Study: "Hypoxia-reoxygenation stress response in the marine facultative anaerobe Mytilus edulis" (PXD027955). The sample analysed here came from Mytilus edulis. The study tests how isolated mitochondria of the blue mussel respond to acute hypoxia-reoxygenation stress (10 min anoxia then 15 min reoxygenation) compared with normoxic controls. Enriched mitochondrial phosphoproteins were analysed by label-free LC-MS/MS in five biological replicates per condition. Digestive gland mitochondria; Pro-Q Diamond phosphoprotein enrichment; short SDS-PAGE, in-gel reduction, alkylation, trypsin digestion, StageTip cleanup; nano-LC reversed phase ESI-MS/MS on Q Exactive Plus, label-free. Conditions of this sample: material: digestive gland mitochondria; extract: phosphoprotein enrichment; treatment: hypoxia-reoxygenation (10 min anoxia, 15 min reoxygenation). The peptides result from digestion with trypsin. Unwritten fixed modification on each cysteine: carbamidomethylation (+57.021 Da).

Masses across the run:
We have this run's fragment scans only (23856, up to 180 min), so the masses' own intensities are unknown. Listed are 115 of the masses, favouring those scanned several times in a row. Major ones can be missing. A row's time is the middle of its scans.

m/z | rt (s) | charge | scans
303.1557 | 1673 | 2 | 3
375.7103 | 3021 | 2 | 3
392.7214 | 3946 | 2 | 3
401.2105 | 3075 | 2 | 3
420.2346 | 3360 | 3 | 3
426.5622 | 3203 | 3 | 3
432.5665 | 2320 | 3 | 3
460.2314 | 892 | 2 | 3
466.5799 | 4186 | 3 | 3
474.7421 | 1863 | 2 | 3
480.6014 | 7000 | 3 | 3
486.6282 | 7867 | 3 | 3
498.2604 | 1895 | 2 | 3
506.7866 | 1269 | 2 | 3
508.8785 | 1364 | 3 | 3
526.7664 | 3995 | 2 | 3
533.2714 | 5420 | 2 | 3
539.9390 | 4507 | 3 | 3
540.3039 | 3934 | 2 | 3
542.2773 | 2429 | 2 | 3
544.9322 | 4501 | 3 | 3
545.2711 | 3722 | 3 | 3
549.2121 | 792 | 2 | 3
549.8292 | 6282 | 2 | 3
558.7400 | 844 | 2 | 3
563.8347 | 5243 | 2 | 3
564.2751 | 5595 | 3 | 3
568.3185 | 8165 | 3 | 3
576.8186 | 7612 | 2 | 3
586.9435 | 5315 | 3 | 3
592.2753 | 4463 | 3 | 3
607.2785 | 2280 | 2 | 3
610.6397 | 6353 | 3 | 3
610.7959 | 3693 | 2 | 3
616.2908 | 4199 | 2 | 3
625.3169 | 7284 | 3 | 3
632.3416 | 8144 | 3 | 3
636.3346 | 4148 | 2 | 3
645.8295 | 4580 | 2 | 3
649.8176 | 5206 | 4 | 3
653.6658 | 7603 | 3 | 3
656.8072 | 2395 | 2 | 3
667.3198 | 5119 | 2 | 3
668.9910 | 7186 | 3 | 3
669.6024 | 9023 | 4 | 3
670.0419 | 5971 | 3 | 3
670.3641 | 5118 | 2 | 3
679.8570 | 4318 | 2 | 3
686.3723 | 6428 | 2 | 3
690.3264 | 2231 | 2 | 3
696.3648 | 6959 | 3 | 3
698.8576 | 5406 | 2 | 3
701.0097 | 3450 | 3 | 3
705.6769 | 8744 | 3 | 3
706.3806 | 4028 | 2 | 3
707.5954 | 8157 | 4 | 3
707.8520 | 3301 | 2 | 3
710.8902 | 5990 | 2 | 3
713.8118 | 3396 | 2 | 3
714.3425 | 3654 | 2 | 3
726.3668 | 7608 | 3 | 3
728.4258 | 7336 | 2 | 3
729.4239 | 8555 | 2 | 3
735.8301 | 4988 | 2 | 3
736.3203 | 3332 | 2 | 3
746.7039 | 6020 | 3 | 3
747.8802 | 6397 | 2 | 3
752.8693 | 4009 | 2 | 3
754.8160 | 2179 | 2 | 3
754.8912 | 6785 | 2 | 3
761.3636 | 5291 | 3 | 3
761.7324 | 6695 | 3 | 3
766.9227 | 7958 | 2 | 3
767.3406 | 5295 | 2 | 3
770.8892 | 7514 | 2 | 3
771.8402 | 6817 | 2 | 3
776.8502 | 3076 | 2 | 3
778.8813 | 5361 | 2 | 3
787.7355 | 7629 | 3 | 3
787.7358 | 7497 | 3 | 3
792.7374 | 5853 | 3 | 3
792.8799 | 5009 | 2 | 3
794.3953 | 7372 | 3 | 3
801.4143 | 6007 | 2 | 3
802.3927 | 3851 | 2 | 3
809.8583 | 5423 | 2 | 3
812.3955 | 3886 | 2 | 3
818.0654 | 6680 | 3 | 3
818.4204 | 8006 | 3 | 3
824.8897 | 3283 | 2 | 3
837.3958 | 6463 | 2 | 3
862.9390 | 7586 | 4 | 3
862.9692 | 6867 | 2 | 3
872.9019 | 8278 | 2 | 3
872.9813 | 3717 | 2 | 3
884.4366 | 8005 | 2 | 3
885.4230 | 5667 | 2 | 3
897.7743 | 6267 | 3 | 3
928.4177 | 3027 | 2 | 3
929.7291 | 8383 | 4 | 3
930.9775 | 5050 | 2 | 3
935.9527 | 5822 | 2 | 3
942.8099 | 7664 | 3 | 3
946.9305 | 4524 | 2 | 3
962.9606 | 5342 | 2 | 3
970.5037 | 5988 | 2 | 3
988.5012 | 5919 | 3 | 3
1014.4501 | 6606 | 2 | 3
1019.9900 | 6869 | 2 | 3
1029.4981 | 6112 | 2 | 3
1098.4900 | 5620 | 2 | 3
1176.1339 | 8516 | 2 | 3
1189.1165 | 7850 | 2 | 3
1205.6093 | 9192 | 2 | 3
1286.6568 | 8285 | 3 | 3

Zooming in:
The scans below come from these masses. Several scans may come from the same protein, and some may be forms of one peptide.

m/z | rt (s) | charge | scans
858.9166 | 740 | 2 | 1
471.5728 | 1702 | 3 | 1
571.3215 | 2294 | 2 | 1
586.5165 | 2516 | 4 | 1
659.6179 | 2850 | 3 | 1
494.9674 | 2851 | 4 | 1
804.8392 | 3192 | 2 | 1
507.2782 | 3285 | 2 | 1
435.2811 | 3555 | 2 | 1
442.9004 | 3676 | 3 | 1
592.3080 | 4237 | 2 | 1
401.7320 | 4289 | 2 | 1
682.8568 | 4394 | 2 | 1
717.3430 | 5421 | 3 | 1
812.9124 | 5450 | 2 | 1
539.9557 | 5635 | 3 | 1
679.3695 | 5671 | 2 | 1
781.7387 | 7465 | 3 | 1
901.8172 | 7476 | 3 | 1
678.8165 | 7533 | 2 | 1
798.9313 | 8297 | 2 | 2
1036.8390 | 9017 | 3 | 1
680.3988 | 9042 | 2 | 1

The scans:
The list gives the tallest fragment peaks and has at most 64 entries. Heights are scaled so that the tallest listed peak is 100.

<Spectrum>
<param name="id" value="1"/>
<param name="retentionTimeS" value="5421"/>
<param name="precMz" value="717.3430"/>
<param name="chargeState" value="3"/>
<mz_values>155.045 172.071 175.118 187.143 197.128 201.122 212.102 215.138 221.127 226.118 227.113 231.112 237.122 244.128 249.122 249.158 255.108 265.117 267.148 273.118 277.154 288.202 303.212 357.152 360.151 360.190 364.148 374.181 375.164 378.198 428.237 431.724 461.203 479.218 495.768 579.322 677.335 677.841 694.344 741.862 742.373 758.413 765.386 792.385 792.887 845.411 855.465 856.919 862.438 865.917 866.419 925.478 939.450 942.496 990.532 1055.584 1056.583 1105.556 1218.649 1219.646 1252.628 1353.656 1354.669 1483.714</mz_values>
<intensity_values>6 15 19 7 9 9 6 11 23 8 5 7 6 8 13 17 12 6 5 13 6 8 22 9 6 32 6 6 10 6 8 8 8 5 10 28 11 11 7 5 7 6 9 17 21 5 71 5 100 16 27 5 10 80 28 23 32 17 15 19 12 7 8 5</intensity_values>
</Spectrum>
What each peak is:
y1 +R 175.118
y2 +K 303.212
y4 +FE 579.322
y5 +D 694.344
y6 +A 765.386
y7 +P 862.438
y7++ 431.724
y8 +K 990.532
y8++ 495.768
y9 +D 1105.556
y10 +F 1252.628
y11++ +T 677.335
y12++ +E 741.862
y13++ +T 792.385
y14++ +F 865.917
y15++ +F 939.450
b2 +GN 172.071
b3 +T 273.118
y7-NH3 845.411
y14-H2O++ 856.919
b2-NH3 155.045
b3-H2O 255.108
TFD internal 364.148
y11++ M+1 677.841
y13++ M+1 792.887
y14++ M+1 866.419
What it could be:
* GNTFFTETFDKPADFEKR (very strong)
From: CANX (MEDL_52461, A0A8S3U3S3)
Further peaks fit a co-eluting peptide: LTYISPNLNELR/2 at m/z 716.89, with b2 215.138, y2 288.202, b3 378.198, y6 758.413, y7 855.465, y8 942.496, y9 1055.584, y10 1218.649

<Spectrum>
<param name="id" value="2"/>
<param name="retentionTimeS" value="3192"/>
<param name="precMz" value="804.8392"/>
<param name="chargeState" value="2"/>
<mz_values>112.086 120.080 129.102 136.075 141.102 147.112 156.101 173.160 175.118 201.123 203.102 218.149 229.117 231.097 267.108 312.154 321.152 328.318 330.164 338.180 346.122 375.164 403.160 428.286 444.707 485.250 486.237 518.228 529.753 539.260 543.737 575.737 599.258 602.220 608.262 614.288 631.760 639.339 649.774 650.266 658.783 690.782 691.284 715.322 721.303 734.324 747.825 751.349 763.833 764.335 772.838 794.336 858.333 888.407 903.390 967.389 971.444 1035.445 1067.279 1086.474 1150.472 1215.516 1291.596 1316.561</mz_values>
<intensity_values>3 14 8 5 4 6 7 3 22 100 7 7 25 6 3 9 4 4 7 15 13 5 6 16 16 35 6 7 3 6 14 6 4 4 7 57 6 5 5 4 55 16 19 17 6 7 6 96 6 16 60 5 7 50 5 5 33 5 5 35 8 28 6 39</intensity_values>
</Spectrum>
What each peak is:
y1 +R 175.118
y2 +Y 338.180
y3 +F 485.250
y4 +E 614.288
y5 +H 751.349
y6 +H 888.407
y6++ 444.707
y7 +M[Oxidation] 1035.445
y7++ 518.228
y8 +D 1150.472
y8++ 575.737
y10++ +TE 690.782
b2 +DI 229.117
b3 +T 330.164
b7 858.333
y2-NH3 321.152
y5-NH3 734.324
y7-CH4SO 971.444
y8-CH4SO 1086.474
y8-CH4SO++ 543.737
y9-CH4SO 1215.516
y10-CH4SO 1316.561
y10-CH4SO++ 658.783
b3-H2O 312.154
a2 201.123
precursor-CH4SO++ 772.838
TE-CO internal 203.102
TE internal 231.097
HE internal 267.108
TED internal 346.122
R-NH3 immonium 112.086
F immonium 120.080
Y immonium 136.075
y10++ M+1 691.284
What it could be:
* DITEDM[Oxidation]HHEFYR (very strong)
From: TRAP1 (MEDL_12079, A0A8S3QNR0)

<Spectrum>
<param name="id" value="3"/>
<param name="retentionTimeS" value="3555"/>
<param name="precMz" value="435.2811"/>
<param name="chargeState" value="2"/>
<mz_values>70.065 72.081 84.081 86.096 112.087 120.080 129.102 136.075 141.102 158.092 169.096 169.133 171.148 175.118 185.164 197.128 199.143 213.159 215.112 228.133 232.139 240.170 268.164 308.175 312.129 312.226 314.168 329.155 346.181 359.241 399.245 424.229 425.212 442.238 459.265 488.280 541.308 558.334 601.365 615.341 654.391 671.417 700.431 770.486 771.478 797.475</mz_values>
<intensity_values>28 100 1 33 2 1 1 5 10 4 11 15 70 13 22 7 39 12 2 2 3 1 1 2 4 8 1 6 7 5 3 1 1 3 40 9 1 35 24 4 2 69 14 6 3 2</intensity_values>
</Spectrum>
What each peak is:
y1 +R 175.118
y5 558.334
y6 +I 671.417
y7 +V 770.486
b2 +VV 199.143
b3 +I 312.226
y1-NH3 158.092
y5-NH3 541.308
y6-NH3 654.391
b5-H2O++ 240.170
a2 171.148
VI-CO internal 185.164
VI internal 213.159
P immonium 70.065
V immonium 72.081
K-NH3 immonium 84.081
L/I immonium 86.096
R-NH3 immonium 112.087
What it could be:
* VVIGKPTR (moderate)
From: Reverse transcriptase domain-containing protein (MEDL_57811, A0A8S3UI87), if the peptide is right
Further peaks fit a co-eluting peptide: APVIEALR/2 at m/z 434.77, with b2 169.096, b3 268.164, y3 359.241, y4 488.280, y5 601.365, y6 700.431

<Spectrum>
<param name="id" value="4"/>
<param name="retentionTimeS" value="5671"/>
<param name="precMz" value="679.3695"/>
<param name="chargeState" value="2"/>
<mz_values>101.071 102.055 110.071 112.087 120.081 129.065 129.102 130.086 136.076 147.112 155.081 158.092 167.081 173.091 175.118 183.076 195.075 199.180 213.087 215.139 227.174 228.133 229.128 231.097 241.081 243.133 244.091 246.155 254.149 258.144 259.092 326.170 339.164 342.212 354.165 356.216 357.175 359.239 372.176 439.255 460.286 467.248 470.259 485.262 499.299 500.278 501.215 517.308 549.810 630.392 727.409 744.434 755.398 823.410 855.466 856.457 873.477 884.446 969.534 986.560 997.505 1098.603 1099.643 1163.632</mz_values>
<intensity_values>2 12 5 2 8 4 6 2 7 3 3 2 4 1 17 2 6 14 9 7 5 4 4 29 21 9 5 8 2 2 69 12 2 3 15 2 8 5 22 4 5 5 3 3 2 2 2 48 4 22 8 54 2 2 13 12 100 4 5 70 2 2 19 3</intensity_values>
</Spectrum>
What each peak is:
y1 +R 175.118
y2 +A 246.155
y3 +I 359.239
y4 +T 460.286
y5 +G 517.308
y6 +L 630.392
y7 +N 744.434
y8 +E 873.477
y9 +I 986.560
y10 +I 1099.643
b2 +EE 259.092
b3 +I 372.176
b4 +I 485.262
y1-NH3 158.092
y2-NH3 229.128
y3-NH3 342.212
y5-H2O 499.299
y5-NH3 500.278
y7-NH3 727.409
y8-H2O 855.466
y8-NH3 856.457
y9-NH3 969.534
b2-H2O 241.081
b3-H2O 354.165
b4-H2O 467.248
b7-H2O 823.410
a1 102.055
a2 231.097
II-CO internal 199.180
TI internal 215.139
II internal 227.174
NL internal 228.133
EI internal 243.133
EN internal 244.091
IEN-H2O internal 339.164
EII internal 356.216
IEN internal 357.175
IIEN internal 470.259
R-NH3 immonium 112.087
What it could be:
* EEIIENLGTIAR (very strong)
From: TRAP1 (MEDL_12079, A0A8S3QNR0)

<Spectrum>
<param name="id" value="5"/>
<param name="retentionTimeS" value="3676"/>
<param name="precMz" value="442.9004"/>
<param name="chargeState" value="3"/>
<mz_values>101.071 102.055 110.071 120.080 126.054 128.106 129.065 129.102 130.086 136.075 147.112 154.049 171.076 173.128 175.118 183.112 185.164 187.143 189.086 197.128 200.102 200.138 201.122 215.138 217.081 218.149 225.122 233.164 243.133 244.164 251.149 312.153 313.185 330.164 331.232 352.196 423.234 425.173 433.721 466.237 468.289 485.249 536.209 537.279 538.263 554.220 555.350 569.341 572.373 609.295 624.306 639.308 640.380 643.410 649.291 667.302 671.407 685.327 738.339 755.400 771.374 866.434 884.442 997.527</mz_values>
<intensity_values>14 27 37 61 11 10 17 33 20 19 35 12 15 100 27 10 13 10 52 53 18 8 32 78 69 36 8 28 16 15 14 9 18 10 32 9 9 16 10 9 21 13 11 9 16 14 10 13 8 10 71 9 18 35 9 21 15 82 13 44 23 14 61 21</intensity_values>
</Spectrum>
What each peak is:
y1 +K 147.112
y2 +A 218.149
y3 +L 331.232
y4 +H 468.289
y5 +T 569.341
y6 +A 640.380
y7 +D 755.400
y8 +E 884.442
y9 +I 997.527
b2 +IS 201.122
b3 +E 330.164
y1-H2O 129.102
y1-NH3 130.086
y2-H2O 200.138
y8-H2O 866.434
y8-H2O++ 433.721
b2-H2O 183.112
b3-H2O 312.153
a2 173.128
THL internal 352.196
ATHL internal 423.234
DATH internal 425.173
E immonium 102.055
H immonium 110.071
What it could be:
* ISEIEDATHLAK (very strong)
From: ERLIN (MEDL_40611, A0A8S3T2U0)

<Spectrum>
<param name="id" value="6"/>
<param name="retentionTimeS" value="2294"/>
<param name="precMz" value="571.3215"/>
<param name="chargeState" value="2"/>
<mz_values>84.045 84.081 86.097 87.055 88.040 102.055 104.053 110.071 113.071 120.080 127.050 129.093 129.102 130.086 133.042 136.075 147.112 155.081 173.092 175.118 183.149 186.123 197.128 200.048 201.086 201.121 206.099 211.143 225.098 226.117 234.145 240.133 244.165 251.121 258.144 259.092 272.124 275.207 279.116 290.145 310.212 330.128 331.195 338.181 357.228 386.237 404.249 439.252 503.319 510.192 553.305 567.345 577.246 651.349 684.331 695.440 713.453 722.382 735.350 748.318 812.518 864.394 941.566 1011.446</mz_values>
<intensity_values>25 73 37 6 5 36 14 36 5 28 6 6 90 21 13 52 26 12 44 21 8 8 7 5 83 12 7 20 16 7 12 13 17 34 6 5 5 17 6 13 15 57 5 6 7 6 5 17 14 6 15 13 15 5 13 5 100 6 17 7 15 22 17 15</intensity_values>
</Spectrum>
What each peak is:
y1 +K 147.112
y2 +K 275.207
y3 +E 404.249
y4 +V 503.319
y6 +PL 713.453
y6++ 357.228
y7 +V 812.518
y8 +E 941.566
b2 +AE 201.086
b3 +E 330.128
y1-H2O 129.102
y1-NH3 130.086
y3-H2O 386.237
y6-H2O 695.440
a2 173.092
VPL internal 310.212
EVPL internal 439.252
PLVEK internal 567.345
E-H2O immonium 84.045
K-NH3 immonium 84.081
L/I immonium 86.097
E immonium 102.055
What it could be:
* AEEVPLVEKK (strong)
From: Uncharacterized protein (MEDL_24099, A0A8S3RLA1)

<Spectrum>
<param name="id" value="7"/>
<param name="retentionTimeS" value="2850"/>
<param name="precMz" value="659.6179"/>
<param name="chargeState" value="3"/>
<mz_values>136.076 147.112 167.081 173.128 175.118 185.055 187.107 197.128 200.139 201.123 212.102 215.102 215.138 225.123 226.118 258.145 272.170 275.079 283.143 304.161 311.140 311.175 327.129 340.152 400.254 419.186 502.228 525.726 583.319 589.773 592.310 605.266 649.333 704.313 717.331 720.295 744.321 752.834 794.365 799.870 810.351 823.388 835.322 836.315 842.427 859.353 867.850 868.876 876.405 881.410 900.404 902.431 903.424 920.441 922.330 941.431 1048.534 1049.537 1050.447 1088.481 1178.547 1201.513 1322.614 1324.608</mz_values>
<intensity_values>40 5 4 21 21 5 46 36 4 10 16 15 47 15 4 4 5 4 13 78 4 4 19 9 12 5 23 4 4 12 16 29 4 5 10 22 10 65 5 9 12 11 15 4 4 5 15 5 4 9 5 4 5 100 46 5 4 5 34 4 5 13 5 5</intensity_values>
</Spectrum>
What each peak is:
y1 +R 175.118
y2 +E 304.161
y3 +D 419.186
y4 +W 605.266
y5 +D 720.295
y6 +D 835.322
y8 +KS 1050.447
y8++ 525.726
y9 +K 1178.547
y9++ 589.773
y11++ +ND 704.313
y12++ +P 752.834
y13++ +D 810.351
y14++ +D 867.850
y12-NH3++ 744.321
y14-NH3++ 859.353
b2-H2O 225.123
b3-H2O 340.152
a2 215.138
PN internal 212.102
DPN internal 327.129
PNDKK internal 583.319
What it could be:
* EIDDPNDKKSDDWDER (very strong)
From: CANX (MEDL_52461, A0A8S3U3S3)

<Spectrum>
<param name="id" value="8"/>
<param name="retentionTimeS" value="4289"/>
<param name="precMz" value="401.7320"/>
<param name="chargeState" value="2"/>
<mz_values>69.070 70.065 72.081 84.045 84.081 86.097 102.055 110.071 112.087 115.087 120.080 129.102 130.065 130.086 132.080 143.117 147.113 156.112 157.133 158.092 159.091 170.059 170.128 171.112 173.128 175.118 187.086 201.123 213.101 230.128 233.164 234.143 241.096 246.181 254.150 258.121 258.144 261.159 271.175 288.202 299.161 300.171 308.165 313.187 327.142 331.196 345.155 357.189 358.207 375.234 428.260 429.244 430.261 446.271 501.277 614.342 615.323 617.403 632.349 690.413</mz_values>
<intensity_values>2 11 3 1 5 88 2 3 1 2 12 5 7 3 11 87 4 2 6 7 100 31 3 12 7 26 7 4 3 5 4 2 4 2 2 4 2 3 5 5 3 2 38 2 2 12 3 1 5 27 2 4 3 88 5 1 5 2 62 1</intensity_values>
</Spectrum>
What each peak is:
y1 +R 175.118
y2 +I 288.202
y3 +S 375.234
y4 +A 446.271
y5 +W 632.349
b2 +GL 171.112
b3 +W 357.189
y1-NH3 158.092
y2-NH3 271.175
y3-NH3 358.207
y4-H2O 428.260
y4-NH3 429.244
y5-H2O 614.342
y5-NH3 615.323
y5-NH3++ 308.165
a2 143.117
SI-CO internal 173.128
SI internal 201.123
WA-CO internal 230.128
WA internal 258.121
LW internal 300.171
WAS-H2O internal 327.142
WAS internal 345.155
L/I immonium 86.097
R-NH3 immonium 112.087
W immonium 159.091
What it could be:
* GLWASIR (very strong)
From: CANX (MEDL_52461, A0A8S3U3S3)

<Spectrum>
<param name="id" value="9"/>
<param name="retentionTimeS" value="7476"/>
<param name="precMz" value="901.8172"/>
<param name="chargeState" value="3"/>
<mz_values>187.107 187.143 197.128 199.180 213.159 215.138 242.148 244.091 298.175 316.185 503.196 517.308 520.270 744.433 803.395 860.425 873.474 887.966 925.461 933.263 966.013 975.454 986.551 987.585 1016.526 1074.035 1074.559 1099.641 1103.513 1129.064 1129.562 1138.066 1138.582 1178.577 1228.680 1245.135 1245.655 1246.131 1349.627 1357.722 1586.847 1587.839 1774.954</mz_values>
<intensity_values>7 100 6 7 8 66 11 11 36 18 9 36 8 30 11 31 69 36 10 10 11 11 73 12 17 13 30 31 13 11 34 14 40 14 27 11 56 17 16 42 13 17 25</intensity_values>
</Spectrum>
Relative to scan 4, this peptide measures about 1345.71 Da heavier. Shared peaks include that scan's y5, y7, y8, y9 and y10.
What each peak is:
y5 517.308
y7 +NL 744.433
y8 +E 873.474
y9 +I 986.551
y10 +I 1099.641
y11 +E 1228.680
y12 +E 1357.722
y14 +TK 1586.847
y16 +GM 1774.954
y16++ 887.966
y18++ +GV 966.013
y19++ +T 1016.526
y20++ +D 1074.035
y21++ +Q 1138.066
y23++ +TI 1245.135
b2 +TL 215.138
b3 +T 316.185
y21-H2O++ 1129.064
y21-NH3++ 1129.562
b2-H2O 197.128
b3-H2O 298.175
a2 187.143
IQ internal 242.148
QD internal 244.091
y14 M+1 1587.839
What it could be:
* TLTIQDTGVGMTKEEIIENLGTIAR (very strong)
From: TRAP1 (MEDL_12079, A0A8S3QNR0)

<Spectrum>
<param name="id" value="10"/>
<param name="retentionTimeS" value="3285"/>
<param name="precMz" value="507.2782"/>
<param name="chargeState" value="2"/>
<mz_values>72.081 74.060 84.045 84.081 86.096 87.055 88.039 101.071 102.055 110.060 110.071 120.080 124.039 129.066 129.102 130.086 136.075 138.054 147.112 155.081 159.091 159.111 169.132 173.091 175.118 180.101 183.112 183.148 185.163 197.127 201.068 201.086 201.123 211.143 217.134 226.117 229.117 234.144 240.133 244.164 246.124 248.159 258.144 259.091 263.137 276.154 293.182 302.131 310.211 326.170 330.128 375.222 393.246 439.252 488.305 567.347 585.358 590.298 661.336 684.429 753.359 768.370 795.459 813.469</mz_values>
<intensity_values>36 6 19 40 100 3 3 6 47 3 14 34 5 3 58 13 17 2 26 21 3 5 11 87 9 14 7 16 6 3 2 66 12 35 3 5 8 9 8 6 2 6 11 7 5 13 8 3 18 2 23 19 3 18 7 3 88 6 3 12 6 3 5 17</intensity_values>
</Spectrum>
Compared with scan 6, the neutral mass is about 128.09 Da lighter. The peaks in common include scan 6's b2, b3 and y1. Moved by the same mass, divided by the ion's charge: that scan's y4 to 375.222 (y3 here), y6 to 585.358 (y5 here), y6++ to 293.182 (y5++ here), y7 to 684.429 (y6 here), y8 to 813.469 (y7 here).
What each peak is:
y1 +K 147.112
y2 +E 276.154
y3 +V 375.222
y4 +L 488.305
y5 +P 585.358
y5++ 293.182
y6 +V 684.429
y7 +E 813.469
b2 +AE 201.086
b3 +E 330.128
y1-H2O 129.102
y1-NH3 130.086
y2-H2O 258.144
y5-H2O 567.347
y7-H2O 795.459
a2 173.091
a3 302.131
VP-CO internal 169.132
PL-CO internal 183.148
VP internal 197.127
EV-CO internal 201.123
PL internal 211.143
EV internal 229.117
EE internal 259.091
VPL internal 310.211
EVP internal 326.170
EVPL internal 439.252
V immonium 72.081
E-H2O immonium 84.045
K-NH3 immonium 84.081
L/I immonium 86.096
E immonium 102.055
What it could be:
* AEEVPLVEK (very strong)
From: Uncharacterized protein (MEDL_24099, A0A8S3RLA1)

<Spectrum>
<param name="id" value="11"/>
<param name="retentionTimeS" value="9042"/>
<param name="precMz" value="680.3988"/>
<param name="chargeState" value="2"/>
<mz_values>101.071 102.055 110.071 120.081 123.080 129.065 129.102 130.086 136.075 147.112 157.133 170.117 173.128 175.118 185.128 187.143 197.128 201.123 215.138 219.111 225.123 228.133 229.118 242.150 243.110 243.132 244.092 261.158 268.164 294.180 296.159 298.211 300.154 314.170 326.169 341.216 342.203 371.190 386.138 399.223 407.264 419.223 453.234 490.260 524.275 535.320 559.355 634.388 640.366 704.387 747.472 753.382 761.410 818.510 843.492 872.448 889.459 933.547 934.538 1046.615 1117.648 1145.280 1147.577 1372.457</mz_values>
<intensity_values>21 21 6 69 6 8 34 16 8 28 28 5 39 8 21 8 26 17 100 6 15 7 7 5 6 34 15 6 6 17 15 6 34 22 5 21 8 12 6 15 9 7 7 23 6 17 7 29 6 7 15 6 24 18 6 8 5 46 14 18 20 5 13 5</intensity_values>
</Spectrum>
What each peak is:
y1 +K 147.112
y2 +F 294.180
y3 +L 407.264
y4 +Q 535.320
y5 +V 634.388
y6 +I 747.472
y7 +A 818.510
y9 +LD 1046.615
y10 +A 1117.648
b2 +EI 243.132
b3 +A 314.170
y1-H2O 129.102
y1-NH3 130.086
b2-H2O 225.123
b3-H2O 296.159
a1 102.055
a2 215.138
IA-CO internal 157.133
IA internal 185.128
LD-CO internal 201.123
VQ internal 228.133
LD internal 229.118
QL internal 242.150
LF internal 261.158
IAL internal 298.211
ALD internal 300.154
IVQ internal 341.216
ALDA internal 371.190
DAIV internal 399.223
Q immonium 101.071
F immonium 120.081
What it could be:
* EIALDAIVQLFK (very strong)
From: GBF1 (MEDL_43724, A0A8S3TAM4)

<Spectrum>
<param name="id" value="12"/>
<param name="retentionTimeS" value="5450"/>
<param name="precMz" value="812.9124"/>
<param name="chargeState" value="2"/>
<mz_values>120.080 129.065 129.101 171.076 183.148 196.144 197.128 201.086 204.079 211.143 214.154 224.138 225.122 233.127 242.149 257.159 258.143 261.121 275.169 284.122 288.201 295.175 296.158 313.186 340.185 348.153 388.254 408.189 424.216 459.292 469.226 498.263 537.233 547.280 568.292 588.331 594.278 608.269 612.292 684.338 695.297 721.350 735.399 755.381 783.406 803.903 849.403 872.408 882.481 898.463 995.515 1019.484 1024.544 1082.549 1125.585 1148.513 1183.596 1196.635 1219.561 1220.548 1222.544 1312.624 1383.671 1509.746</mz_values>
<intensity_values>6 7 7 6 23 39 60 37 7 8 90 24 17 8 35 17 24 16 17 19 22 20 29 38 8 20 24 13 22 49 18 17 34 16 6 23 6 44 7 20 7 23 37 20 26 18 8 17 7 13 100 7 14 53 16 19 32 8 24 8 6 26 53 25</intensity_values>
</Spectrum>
What each peak is:
y2 +QK 275.169
y3 +L 388.254
y4 +A 459.292
y5 +E 588.331
y6 +F 735.399
y7 +Y 898.463
y8 +P 995.515
y8++ 498.263
y9 +S 1082.549
y10 +T 1183.596
y11 +E 1312.624
y12 +A 1383.671
b2 +QL 242.149
b3 +A 313.186
y1-H2O 129.101
y2-H2O 257.159
y2-NH3 258.143
b2-H2O 224.138
b2-NH3 225.122
b3-H2O 295.175
b3-NH3 296.158
b4-H2O 424.216
b6-H2O 612.292
b8-H2O 872.408
b9-H2O 1019.484
b10-H2O 1148.513
b11-H2O 1219.561
b11-NH3 1220.548
a2 214.154
precursor-H2O++ 803.903
AE internal 201.086
PY-CO internal 233.127
PY internal 261.121
SPY internal 348.153
PYF internal 408.189
PYFE internal 537.233
PYFEA internal 608.269
PYFEAL internal 721.350
F immonium 120.080
What it could be:
* QLAETSPYFEALQK (very strong)
From: TRAP1 (MEDL_12079, A0A8S3QNR0)

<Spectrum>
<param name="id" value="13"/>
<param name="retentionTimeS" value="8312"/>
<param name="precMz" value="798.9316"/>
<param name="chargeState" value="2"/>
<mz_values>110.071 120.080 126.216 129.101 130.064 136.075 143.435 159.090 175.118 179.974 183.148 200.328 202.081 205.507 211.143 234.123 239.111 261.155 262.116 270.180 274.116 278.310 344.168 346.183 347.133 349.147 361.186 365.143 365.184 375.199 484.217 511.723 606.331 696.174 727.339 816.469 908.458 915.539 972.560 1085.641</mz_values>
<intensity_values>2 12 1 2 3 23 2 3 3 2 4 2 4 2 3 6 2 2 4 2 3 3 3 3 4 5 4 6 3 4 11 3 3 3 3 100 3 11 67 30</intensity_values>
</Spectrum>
What each peak is:
y1 +R 175.118
y3 +NG 346.183
y5 +FL 606.331
y7 +PI 816.469
y8 +V 915.539
y9 +G 972.560
y10 +L 1085.641
b3 +YSN 365.143
b3-H2O 347.133
PI-CO internal 183.148
SN internal 202.081
PI internal 211.143
NF-CO internal 234.123
NF internal 262.116
LGV internal 270.180
SNF internal 349.147
NFL internal 375.199
F immonium 120.080
Y immonium 136.075
What it could be:
* YSNFLGVPIFLNGR (very strong)
From: TRAP1 (MEDL_12079, A0A8S3QNR0)

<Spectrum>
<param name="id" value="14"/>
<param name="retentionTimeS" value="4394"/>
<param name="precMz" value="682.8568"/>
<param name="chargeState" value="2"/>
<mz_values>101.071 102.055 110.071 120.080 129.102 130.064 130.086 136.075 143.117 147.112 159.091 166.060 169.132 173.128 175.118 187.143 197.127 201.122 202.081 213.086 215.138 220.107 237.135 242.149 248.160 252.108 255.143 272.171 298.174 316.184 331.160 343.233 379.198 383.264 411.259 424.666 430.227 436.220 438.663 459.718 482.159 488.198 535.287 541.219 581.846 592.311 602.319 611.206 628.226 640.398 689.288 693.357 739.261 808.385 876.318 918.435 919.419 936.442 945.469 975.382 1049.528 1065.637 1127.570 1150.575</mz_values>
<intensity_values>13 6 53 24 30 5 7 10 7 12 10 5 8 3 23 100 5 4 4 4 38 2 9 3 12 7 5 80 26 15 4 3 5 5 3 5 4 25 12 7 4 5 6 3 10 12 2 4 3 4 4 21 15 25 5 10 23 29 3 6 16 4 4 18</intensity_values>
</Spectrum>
Against scan 9, the neutral mass is about 1338.73 Da lighter. Shared peaks include that scan's b2 and b3. Shifted by that mass: that scan's y16 to 436.220 (y4 here).
What each peak is:
y1 +K 147.112
y2 +T 248.160
y3 +M 379.198
y4 +G 436.220
y5 +V 535.287
y6 +G 592.311
y7 +T 693.357
y8 +D 808.385
y9 +Q 936.442
y10 +I 1049.528
y11 +T 1150.575
b2 +TL 215.138
b3 +T 316.184
y1-H2O 129.102
y1-NH3 130.086
y9-H2O 918.435
y9-NH3 919.419
y9-H2O++ 459.718
b2-H2O 197.127
b3-H2O 298.174
b4-H2O 411.259
a2 187.143
IQ internal 242.149
Q immonium 101.071
What it could be:
* TLTIQDTGVGMTK (very strong)
From: TRAP1 (MEDL_12079, A0A8S3QNR0)

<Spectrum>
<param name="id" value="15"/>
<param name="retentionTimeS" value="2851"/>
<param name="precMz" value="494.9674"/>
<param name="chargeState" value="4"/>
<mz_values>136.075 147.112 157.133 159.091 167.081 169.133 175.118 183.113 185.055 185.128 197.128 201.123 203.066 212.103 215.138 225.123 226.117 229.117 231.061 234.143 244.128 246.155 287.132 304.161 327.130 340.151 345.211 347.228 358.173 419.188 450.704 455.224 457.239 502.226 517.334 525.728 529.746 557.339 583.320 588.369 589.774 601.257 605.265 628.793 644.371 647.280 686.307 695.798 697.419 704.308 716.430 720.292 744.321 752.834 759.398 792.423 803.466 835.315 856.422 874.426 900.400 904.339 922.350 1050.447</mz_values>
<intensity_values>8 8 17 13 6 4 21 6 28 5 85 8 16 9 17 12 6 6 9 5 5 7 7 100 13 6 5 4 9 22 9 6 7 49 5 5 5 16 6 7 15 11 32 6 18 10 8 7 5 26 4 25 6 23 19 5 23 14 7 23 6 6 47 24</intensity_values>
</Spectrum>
The same neutral mass as scan 7, at another charge and at about the same time. Shared peaks include that scan's y4, y5, y6, y8, y8++, y9++, y11++ and y12++.
What each peak is:
y1 +R 175.118
y2 +E 304.161
y3 +D 419.188
y4 +W 605.265
y5 +D 720.292
y6 +D 835.315
y7 +S 922.350
y8 +K 1050.447
y8++ 525.728
y9++ +K 589.774
y11++ +ND 704.308
y12++ +P 752.834
y12+++ 502.226
y2-NH3 287.132
y7-H2O 904.339
y11-NH3++ 695.798
y12-NH3++ 744.321
b2-H2O 225.123
b3-H2O 340.151
a2 215.138
SD-H2O internal 185.055
ID-CO internal 201.123
SD internal 203.066
PN internal 212.103
ID internal 229.117
DD internal 231.061
DK internal 244.128
DPN internal 327.130
NDK internal 358.173
PNDK internal 455.224
PNDKK internal 583.320
W immonium 159.091
What it could be:
* EIDDPNDKKSDDWDER (very strong)
From: CANX (MEDL_52461, A0A8S3U3S3)

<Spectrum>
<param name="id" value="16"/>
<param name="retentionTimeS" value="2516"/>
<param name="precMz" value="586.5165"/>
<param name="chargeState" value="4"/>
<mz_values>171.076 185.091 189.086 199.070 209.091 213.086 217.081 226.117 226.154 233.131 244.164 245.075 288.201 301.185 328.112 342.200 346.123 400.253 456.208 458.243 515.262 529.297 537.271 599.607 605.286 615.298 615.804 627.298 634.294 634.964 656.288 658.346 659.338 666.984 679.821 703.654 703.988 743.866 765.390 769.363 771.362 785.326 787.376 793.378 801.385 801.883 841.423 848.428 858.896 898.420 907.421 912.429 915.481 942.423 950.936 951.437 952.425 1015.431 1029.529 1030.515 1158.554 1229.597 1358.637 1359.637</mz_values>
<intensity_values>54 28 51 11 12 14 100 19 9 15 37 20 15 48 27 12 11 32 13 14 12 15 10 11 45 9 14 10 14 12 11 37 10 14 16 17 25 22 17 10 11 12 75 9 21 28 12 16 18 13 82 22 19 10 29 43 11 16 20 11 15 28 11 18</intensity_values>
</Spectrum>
What each peak is:
y2 +PK 244.164
y3 +G 301.185
y4 +V 400.253
y5 +E 529.297
y7 +EE 787.376
y8 +K 915.481
y8++ 458.243
y9++ +N 515.262
y10 +E 1158.554
y11 +A 1229.597
y11++ 615.298
y12 +E 1358.637
y12++ 679.821
y13++ +K 743.866
y14++ +D 801.385
y15++ +D 858.896
y16++ +P 907.421
y16+++ 605.286
y17++ +S 950.936
y17+++ 634.294
b2 +TD 217.081
b3 +E 346.123
y2-H2O 226.154
y7-H2O 769.363
y16-H2O++ 898.420
y17-NH3++ 942.423
b2-H2O 199.070
b3-H2O 328.112
a2 189.086
PS internal 185.091
PD internal 213.086
DE internal 245.075
PDDK internal 456.208
PDDKEA internal 656.288
y11++ M+1 615.804
y14++ M+1 801.883
y17++ M+1 951.437
y12 M+1 1359.637
What it could be:
* TDEPSPDDKEAENKEEEVGPK (very strong)
From: CANX (MEDL_52461, A0A8S3U3S3)

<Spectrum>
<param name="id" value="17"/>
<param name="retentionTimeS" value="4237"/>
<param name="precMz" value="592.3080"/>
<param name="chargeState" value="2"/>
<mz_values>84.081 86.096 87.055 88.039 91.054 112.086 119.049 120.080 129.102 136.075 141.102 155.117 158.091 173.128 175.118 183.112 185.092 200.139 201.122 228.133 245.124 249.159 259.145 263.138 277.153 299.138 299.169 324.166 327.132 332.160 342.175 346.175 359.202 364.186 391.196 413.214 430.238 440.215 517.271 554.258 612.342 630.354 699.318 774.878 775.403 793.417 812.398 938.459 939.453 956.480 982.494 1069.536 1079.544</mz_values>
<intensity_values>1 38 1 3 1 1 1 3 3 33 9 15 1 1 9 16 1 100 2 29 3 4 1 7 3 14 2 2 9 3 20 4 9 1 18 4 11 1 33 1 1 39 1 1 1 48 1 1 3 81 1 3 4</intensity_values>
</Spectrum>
What each peak is:
y1 +R 175.118
y3 +PS 359.202
y4 +A 430.238
y5 +S 517.271
y6 +L 630.354
y7 +Y 793.417
y8 +Y 956.480
b2 +NI 228.133
b3 +Y 391.196
b4 +Y 554.258
y1-NH3 158.091
y2-NH3 245.124
y3-NH3 342.175
y4-NH3 413.214
y6-H2O 612.342
y7-H2O 775.403
y8-NH3 939.453
a1 87.055
a2 200.139
LS-CO internal 173.128
LS-H2O internal 183.112
PS internal 185.092
LS internal 201.122
IY-CO internal 249.159
IY internal 277.153
YY-CO internal 299.138
YY internal 327.132
YLS-H2O internal 346.175
YLS internal 364.186
IYY internal 440.215
L/I immonium 86.096
R-NH3 immonium 112.086
Y immonium 136.075
What it could be:
* NIYYLSAPSR (very strong)
From: TRAP1 (MEDL_12079, A0A8S3QNR0)

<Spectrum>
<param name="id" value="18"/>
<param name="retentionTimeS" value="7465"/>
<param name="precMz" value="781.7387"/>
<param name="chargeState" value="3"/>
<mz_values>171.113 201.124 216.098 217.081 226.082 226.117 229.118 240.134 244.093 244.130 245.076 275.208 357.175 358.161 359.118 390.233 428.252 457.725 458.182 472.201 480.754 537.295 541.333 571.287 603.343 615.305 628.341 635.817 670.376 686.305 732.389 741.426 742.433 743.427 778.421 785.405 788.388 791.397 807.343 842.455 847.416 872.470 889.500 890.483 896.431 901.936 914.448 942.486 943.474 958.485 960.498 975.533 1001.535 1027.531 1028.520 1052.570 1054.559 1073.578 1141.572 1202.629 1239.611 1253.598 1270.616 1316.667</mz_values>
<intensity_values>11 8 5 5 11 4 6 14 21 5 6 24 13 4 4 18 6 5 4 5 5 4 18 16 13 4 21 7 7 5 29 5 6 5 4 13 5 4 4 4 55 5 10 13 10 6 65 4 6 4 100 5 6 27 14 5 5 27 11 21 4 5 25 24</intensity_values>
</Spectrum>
What each peak is:
y2 +KK 275.208
y3 +D 390.233
y5 +NV 603.343
y6 +E 732.389
y7 +D 847.416
y8 +L 960.498
y8++ 480.754
y9 +I 1073.578
y9++ 537.295
y10 +E 1202.629
y11 +N 1316.667
y15++ 901.936
y16++ +I 958.485
b2 +VA 171.113
b4 +EK 428.252
b5 +I 541.333
b6 +E 670.376
b7 +D 785.405
b8 +E 914.448
b8++ 457.725
b9 +I 1027.531
b10 +N 1141.572
b10++ 571.287
b11 +E 1270.616
b11++ 635.817
y8-H2O 942.486
y8-NH3 943.474
b8-H2O 896.431
b11-NH3 1253.598
LD-CO internal 201.124
NE-CO internal 216.098
ED-CO internal 217.081
NE-H2O internal 226.082
LD internal 229.118
NE internal 244.093
DK internal 244.130
ED internal 245.076
EIN internal 357.175
IED internal 358.161
DEN internal 359.118
DEIN internal 472.201
What it could be:
* VAEKIEDEINEILDENVDKK (very strong)
From: Uncharacterized protein (MEDL_24099, A0A8S3RLA1)

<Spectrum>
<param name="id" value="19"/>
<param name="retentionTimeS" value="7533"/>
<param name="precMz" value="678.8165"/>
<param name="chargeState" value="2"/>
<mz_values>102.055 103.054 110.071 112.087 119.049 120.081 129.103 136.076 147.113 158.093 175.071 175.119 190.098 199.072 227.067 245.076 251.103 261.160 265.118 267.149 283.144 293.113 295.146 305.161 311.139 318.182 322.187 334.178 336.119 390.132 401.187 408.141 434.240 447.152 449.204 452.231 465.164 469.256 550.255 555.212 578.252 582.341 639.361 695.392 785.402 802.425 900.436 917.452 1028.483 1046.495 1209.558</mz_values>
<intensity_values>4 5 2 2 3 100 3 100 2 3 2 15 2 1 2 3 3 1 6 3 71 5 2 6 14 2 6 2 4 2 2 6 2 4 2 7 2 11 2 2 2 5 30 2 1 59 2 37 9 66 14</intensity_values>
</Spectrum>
What each peak is:
y1 +R 175.119
y2 +F 322.187
y3 +F 469.256
y4 +L 582.341
y5 +G 639.361
y6 +Y 802.425
y7 +D 917.452
y8 +E 1046.495
y9 +Y 1209.558
b2 +FY 311.139
b4 +ED 555.212
y1-NH3 158.093
y2-NH3 305.161
y3-NH3 452.231
y6-NH3 785.402
y8-H2O 1028.483
a2 283.144
ED-H2O internal 227.067
ED internal 245.076
LF internal 261.160
YE-CO internal 265.118
FF-CO internal 267.149
YE internal 293.113
FF internal 295.146
GLF internal 318.182
YGL internal 334.178
DYG internal 336.119
YED-H2O internal 390.132
YED internal 408.141
DYGL internal 449.204
EDYG internal 465.164
E immonium 102.055
R-NH3 immonium 112.087
F immonium 120.081
Y immonium 136.076
What it could be:
* FYEDYGLFFR (very strong)
From: TRAP1 (MEDL_12079, A0A8S3QNR0)

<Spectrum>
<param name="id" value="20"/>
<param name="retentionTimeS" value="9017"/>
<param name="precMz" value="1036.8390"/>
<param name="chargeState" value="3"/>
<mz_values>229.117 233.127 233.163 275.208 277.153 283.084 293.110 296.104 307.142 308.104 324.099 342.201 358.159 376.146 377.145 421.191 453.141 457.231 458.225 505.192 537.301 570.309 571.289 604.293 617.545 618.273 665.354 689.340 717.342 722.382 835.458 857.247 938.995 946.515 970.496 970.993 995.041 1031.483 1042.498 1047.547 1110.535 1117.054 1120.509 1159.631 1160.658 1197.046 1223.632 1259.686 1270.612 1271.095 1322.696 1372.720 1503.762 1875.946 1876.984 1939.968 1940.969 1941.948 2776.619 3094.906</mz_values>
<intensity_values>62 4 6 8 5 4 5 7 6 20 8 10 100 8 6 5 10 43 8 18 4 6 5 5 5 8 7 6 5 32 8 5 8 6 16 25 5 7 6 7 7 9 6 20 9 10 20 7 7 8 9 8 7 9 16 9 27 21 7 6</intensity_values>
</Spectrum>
What each peak is:
y2 +KK 275.208
y4 +FD 537.301
y5 +Q 665.354
y6 +G 722.382
y7 +L 835.458
y9 +M[Oxidation]Q 1110.535
y10 +L 1223.632
y11 +V 1322.696
y16 1939.968
y16++ 970.496
b2 +DI 229.117
b3 +E 358.159
b4 +V 457.231
b5 +L 570.309
y8-NH3 946.515
YE internal 293.110
CY-CO internal 296.104
FC internal 308.104
CY internal 324.099
IEV internal 342.201
PYD internal 376.146
LFC internal 421.191
CYE internal 453.141
EPYD internal 505.192
PYDEL internal 618.273
PYDELV internal 717.342
y16++ M+1 970.993
What it could be:
* DIEVLFCYEPYDELVLM[Oxidation]QLGQFDKK (very strong)
From: TRAP1 (MEDL_12079, A0A8S3QNR0)

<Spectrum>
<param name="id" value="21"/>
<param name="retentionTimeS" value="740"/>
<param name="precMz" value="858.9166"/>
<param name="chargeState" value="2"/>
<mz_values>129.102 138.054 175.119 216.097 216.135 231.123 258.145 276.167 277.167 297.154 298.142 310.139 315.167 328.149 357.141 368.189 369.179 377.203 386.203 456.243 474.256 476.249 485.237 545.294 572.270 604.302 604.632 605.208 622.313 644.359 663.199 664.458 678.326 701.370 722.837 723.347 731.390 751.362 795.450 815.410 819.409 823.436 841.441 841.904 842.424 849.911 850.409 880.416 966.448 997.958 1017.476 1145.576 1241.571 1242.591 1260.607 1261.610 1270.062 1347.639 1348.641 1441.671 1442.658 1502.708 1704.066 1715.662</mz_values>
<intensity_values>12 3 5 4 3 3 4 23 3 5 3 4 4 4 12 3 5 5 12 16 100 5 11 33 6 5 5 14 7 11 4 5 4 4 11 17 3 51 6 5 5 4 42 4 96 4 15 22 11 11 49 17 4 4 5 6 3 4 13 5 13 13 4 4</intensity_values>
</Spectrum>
What each peak is:
y1 +R 175.119
y2 +T 276.167
y4 +AE 476.249
y5 +Q 604.302
y6 +F 751.362
y7 +E 880.416
y8 +H 1017.476
y9 +K 1145.576
y10 +D 1260.607
y11 +S 1347.639
y12++ +P 722.837
y14++ +KG 815.410
b2 +SK 216.135
b6 572.270
b9 +KHE 966.448
b11 +FQ 1241.571
b13 +AE 1441.671
y10-H2O 1242.591
b8-H2O 819.409
precursor-H2O++ 849.911
precursor-NH3++ 850.409
GPSD internal 357.141
y10 M+1 1261.610
What it could be:
* SKGPSDKHEFQAETR (very strong)
From: TRAP1 (MEDL_12079, A0A8S3QNR0)

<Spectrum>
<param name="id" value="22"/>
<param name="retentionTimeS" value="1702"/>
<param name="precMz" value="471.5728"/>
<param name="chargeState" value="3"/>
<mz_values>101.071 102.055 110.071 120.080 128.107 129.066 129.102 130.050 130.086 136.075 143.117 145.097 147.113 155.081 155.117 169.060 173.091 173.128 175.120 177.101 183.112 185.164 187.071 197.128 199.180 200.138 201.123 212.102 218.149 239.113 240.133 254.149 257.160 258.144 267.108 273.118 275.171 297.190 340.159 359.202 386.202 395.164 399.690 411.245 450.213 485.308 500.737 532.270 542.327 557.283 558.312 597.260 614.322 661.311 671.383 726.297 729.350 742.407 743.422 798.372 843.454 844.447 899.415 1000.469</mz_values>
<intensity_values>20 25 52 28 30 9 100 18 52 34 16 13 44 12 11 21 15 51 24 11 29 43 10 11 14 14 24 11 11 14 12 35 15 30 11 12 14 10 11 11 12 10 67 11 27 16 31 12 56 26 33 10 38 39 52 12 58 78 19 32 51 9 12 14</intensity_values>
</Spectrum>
What each peak is:
y1 +K 147.113
y2 +Q 275.171
y4 +QE 532.270
y5 +E 661.311
y6 +H 798.372
y6++ 399.690
y7 +T 899.415
y7++ 450.213
y8 +T 1000.469
y8++ 500.737
y9++ +I 557.283
b2 +EG 187.071
y1-H2O 129.102
y1-NH3 130.086
y2-H2O 257.160
y2-NH3 258.144
y3-H2O 386.202
b2-H2O 169.060
a1 102.055
TTH internal 340.159
HEQ internal 395.164
Q immonium 101.071
H immonium 110.071
What it could be:
* EGIITTHEQEQK (very strong)
From: TRAP1 (MEDL_12079, A0A8S3QNR0)

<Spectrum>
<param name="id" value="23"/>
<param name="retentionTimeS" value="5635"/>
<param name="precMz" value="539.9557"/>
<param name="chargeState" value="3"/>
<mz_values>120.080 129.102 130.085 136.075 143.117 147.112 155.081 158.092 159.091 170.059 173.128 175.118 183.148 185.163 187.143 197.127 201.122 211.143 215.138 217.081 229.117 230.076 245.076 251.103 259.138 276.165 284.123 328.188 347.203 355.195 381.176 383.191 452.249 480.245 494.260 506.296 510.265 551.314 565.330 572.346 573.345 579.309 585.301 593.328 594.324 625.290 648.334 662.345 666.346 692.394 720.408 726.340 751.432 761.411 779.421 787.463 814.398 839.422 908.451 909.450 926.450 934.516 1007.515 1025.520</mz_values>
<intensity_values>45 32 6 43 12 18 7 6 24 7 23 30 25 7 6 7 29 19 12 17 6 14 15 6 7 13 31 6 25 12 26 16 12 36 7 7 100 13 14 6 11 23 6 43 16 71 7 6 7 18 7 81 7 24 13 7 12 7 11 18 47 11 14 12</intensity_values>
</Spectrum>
What each peak is:
y1 +R 175.118
y2 +T 276.165
y3 +A 347.203
y4 +Y 510.265
y5 +D 625.290
y6 +T 726.340
y7 +L 839.422
y8 +S 926.450
y9 +V 1025.520
b2 +LP 211.143
b5 +PGE 494.260
b6 +V 593.328
b7 +V 692.394
b8 +S 779.421
y1-NH3 158.092
y2-NH3 259.138
y8-H2O 908.451
y9-H2O 1007.515
b8-H2O 761.411
a2 183.148
a6 565.330
a8 751.432
PG internal 155.081
SL-CO internal 173.128
LT-CO internal 187.143
LT-H2O internal 197.127
SL internal 201.122
LT internal 215.138
TD internal 217.081
EV internal 229.117
PGE internal 284.123
PPGE internal 381.176
PGEV internal 383.191
PPGEV internal 480.245
PPGEVV internal 579.309
Y immonium 136.075
What it could be:
* LPPGEVVSLTDYATR (very strong)
From: TRAP1 (MEDL_12079, A0A8S3QNR0)

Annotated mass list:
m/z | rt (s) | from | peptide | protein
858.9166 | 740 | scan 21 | SKGPSDKHEFQAETR | TRAP1 (A0A8S3QNR0)
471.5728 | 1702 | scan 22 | EGIITTHEQEQK | TRAP1 (A0A8S3QNR0)
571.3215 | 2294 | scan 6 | AEEVPLVEKK | Uncharacterized protein (A0A8S3RLA1)
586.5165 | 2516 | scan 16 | TDEPSPDDKEAENKEEEVGPK | CANX (A0A8S3U3S3)
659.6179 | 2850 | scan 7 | EIDDPNDKKSDDWDER | CANX (A0A8S3U3S3)
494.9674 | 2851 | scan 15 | EIDDPNDKKSDDWDER | CANX (A0A8S3U3S3)
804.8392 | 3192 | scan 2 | DITEDM[Oxidation]HHEFYR | TRAP1 (A0A8S3QNR0)
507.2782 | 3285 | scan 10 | AEEVPLVEK | Uncharacterized protein (A0A8S3RLA1)
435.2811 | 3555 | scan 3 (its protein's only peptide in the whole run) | VVIGKPTR (uncertain) | Reverse transcriptase domain-containing protein (A0A8S3UI87), if the peptide is right (rests on one peptide)
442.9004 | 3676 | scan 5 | ISEIEDATHLAK | ERLIN (A0A8S3T2U0)
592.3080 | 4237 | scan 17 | NIYYLSAPSR | TRAP1 (A0A8S3QNR0)
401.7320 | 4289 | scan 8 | GLWASIR | CANX (A0A8S3U3S3)
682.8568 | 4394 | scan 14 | TLTIQDTGVGMTK | TRAP1 (A0A8S3QNR0)
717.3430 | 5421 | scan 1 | GNTFFTETFDKPADFEKR | CANX (A0A8S3U3S3)
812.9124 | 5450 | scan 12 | QLAETSPYFEALQK | TRAP1 (A0A8S3QNR0)
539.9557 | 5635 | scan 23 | LPPGEVVSLTDYATR | TRAP1 (A0A8S3QNR0)
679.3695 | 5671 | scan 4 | EEIIENLGTIAR | TRAP1 (A0A8S3QNR0)
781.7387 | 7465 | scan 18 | VAEKIEDEINEILDENVDKK | Uncharacterized protein (A0A8S3RLA1)
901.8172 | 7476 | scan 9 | TLTIQDTGVGMTKEEIIENLGTIAR | TRAP1 (A0A8S3QNR0)
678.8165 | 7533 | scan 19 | FYEDYGLFFR | TRAP1 (A0A8S3QNR0)
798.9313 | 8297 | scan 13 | YSNFLGVPIFLNGR | TRAP1 (A0A8S3QNR0)
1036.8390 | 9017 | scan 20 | DIEVLFCYEPYDELVLM[Oxidation]QLGQFDKK | TRAP1 (A0A8S3QNR0)
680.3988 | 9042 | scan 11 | EIALDAIVQLFK | GBF1 (A0A8S3TAM4)

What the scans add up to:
- Scans 1, 7, 8, 15 and 16: 4 peptides of CANX (MEDL_52461, A0A8S3U3S3). These scans cover residues 57-74, 286-301, 476-482 and 529-549 of its 605 residues.
- Scans 2, 4, 9, 12, 13, 14, 17, 19, 20, 21, 22 and 23: 12 peptides of TRAP1 (MEDL_12079, A0A8S3QNR0). These scans cover residues 98-112, 173-197, 298-311, 326-337, 460-481, 495-509, 516-539 and 541-565 of its 733 residues.
- Scans 6, 10 and 18: 3 peptides of Uncharacterized protein (MEDL_24099, A0A8S3RLA1). These scans cover residues 617-626 and 635-654 of its 721 residues.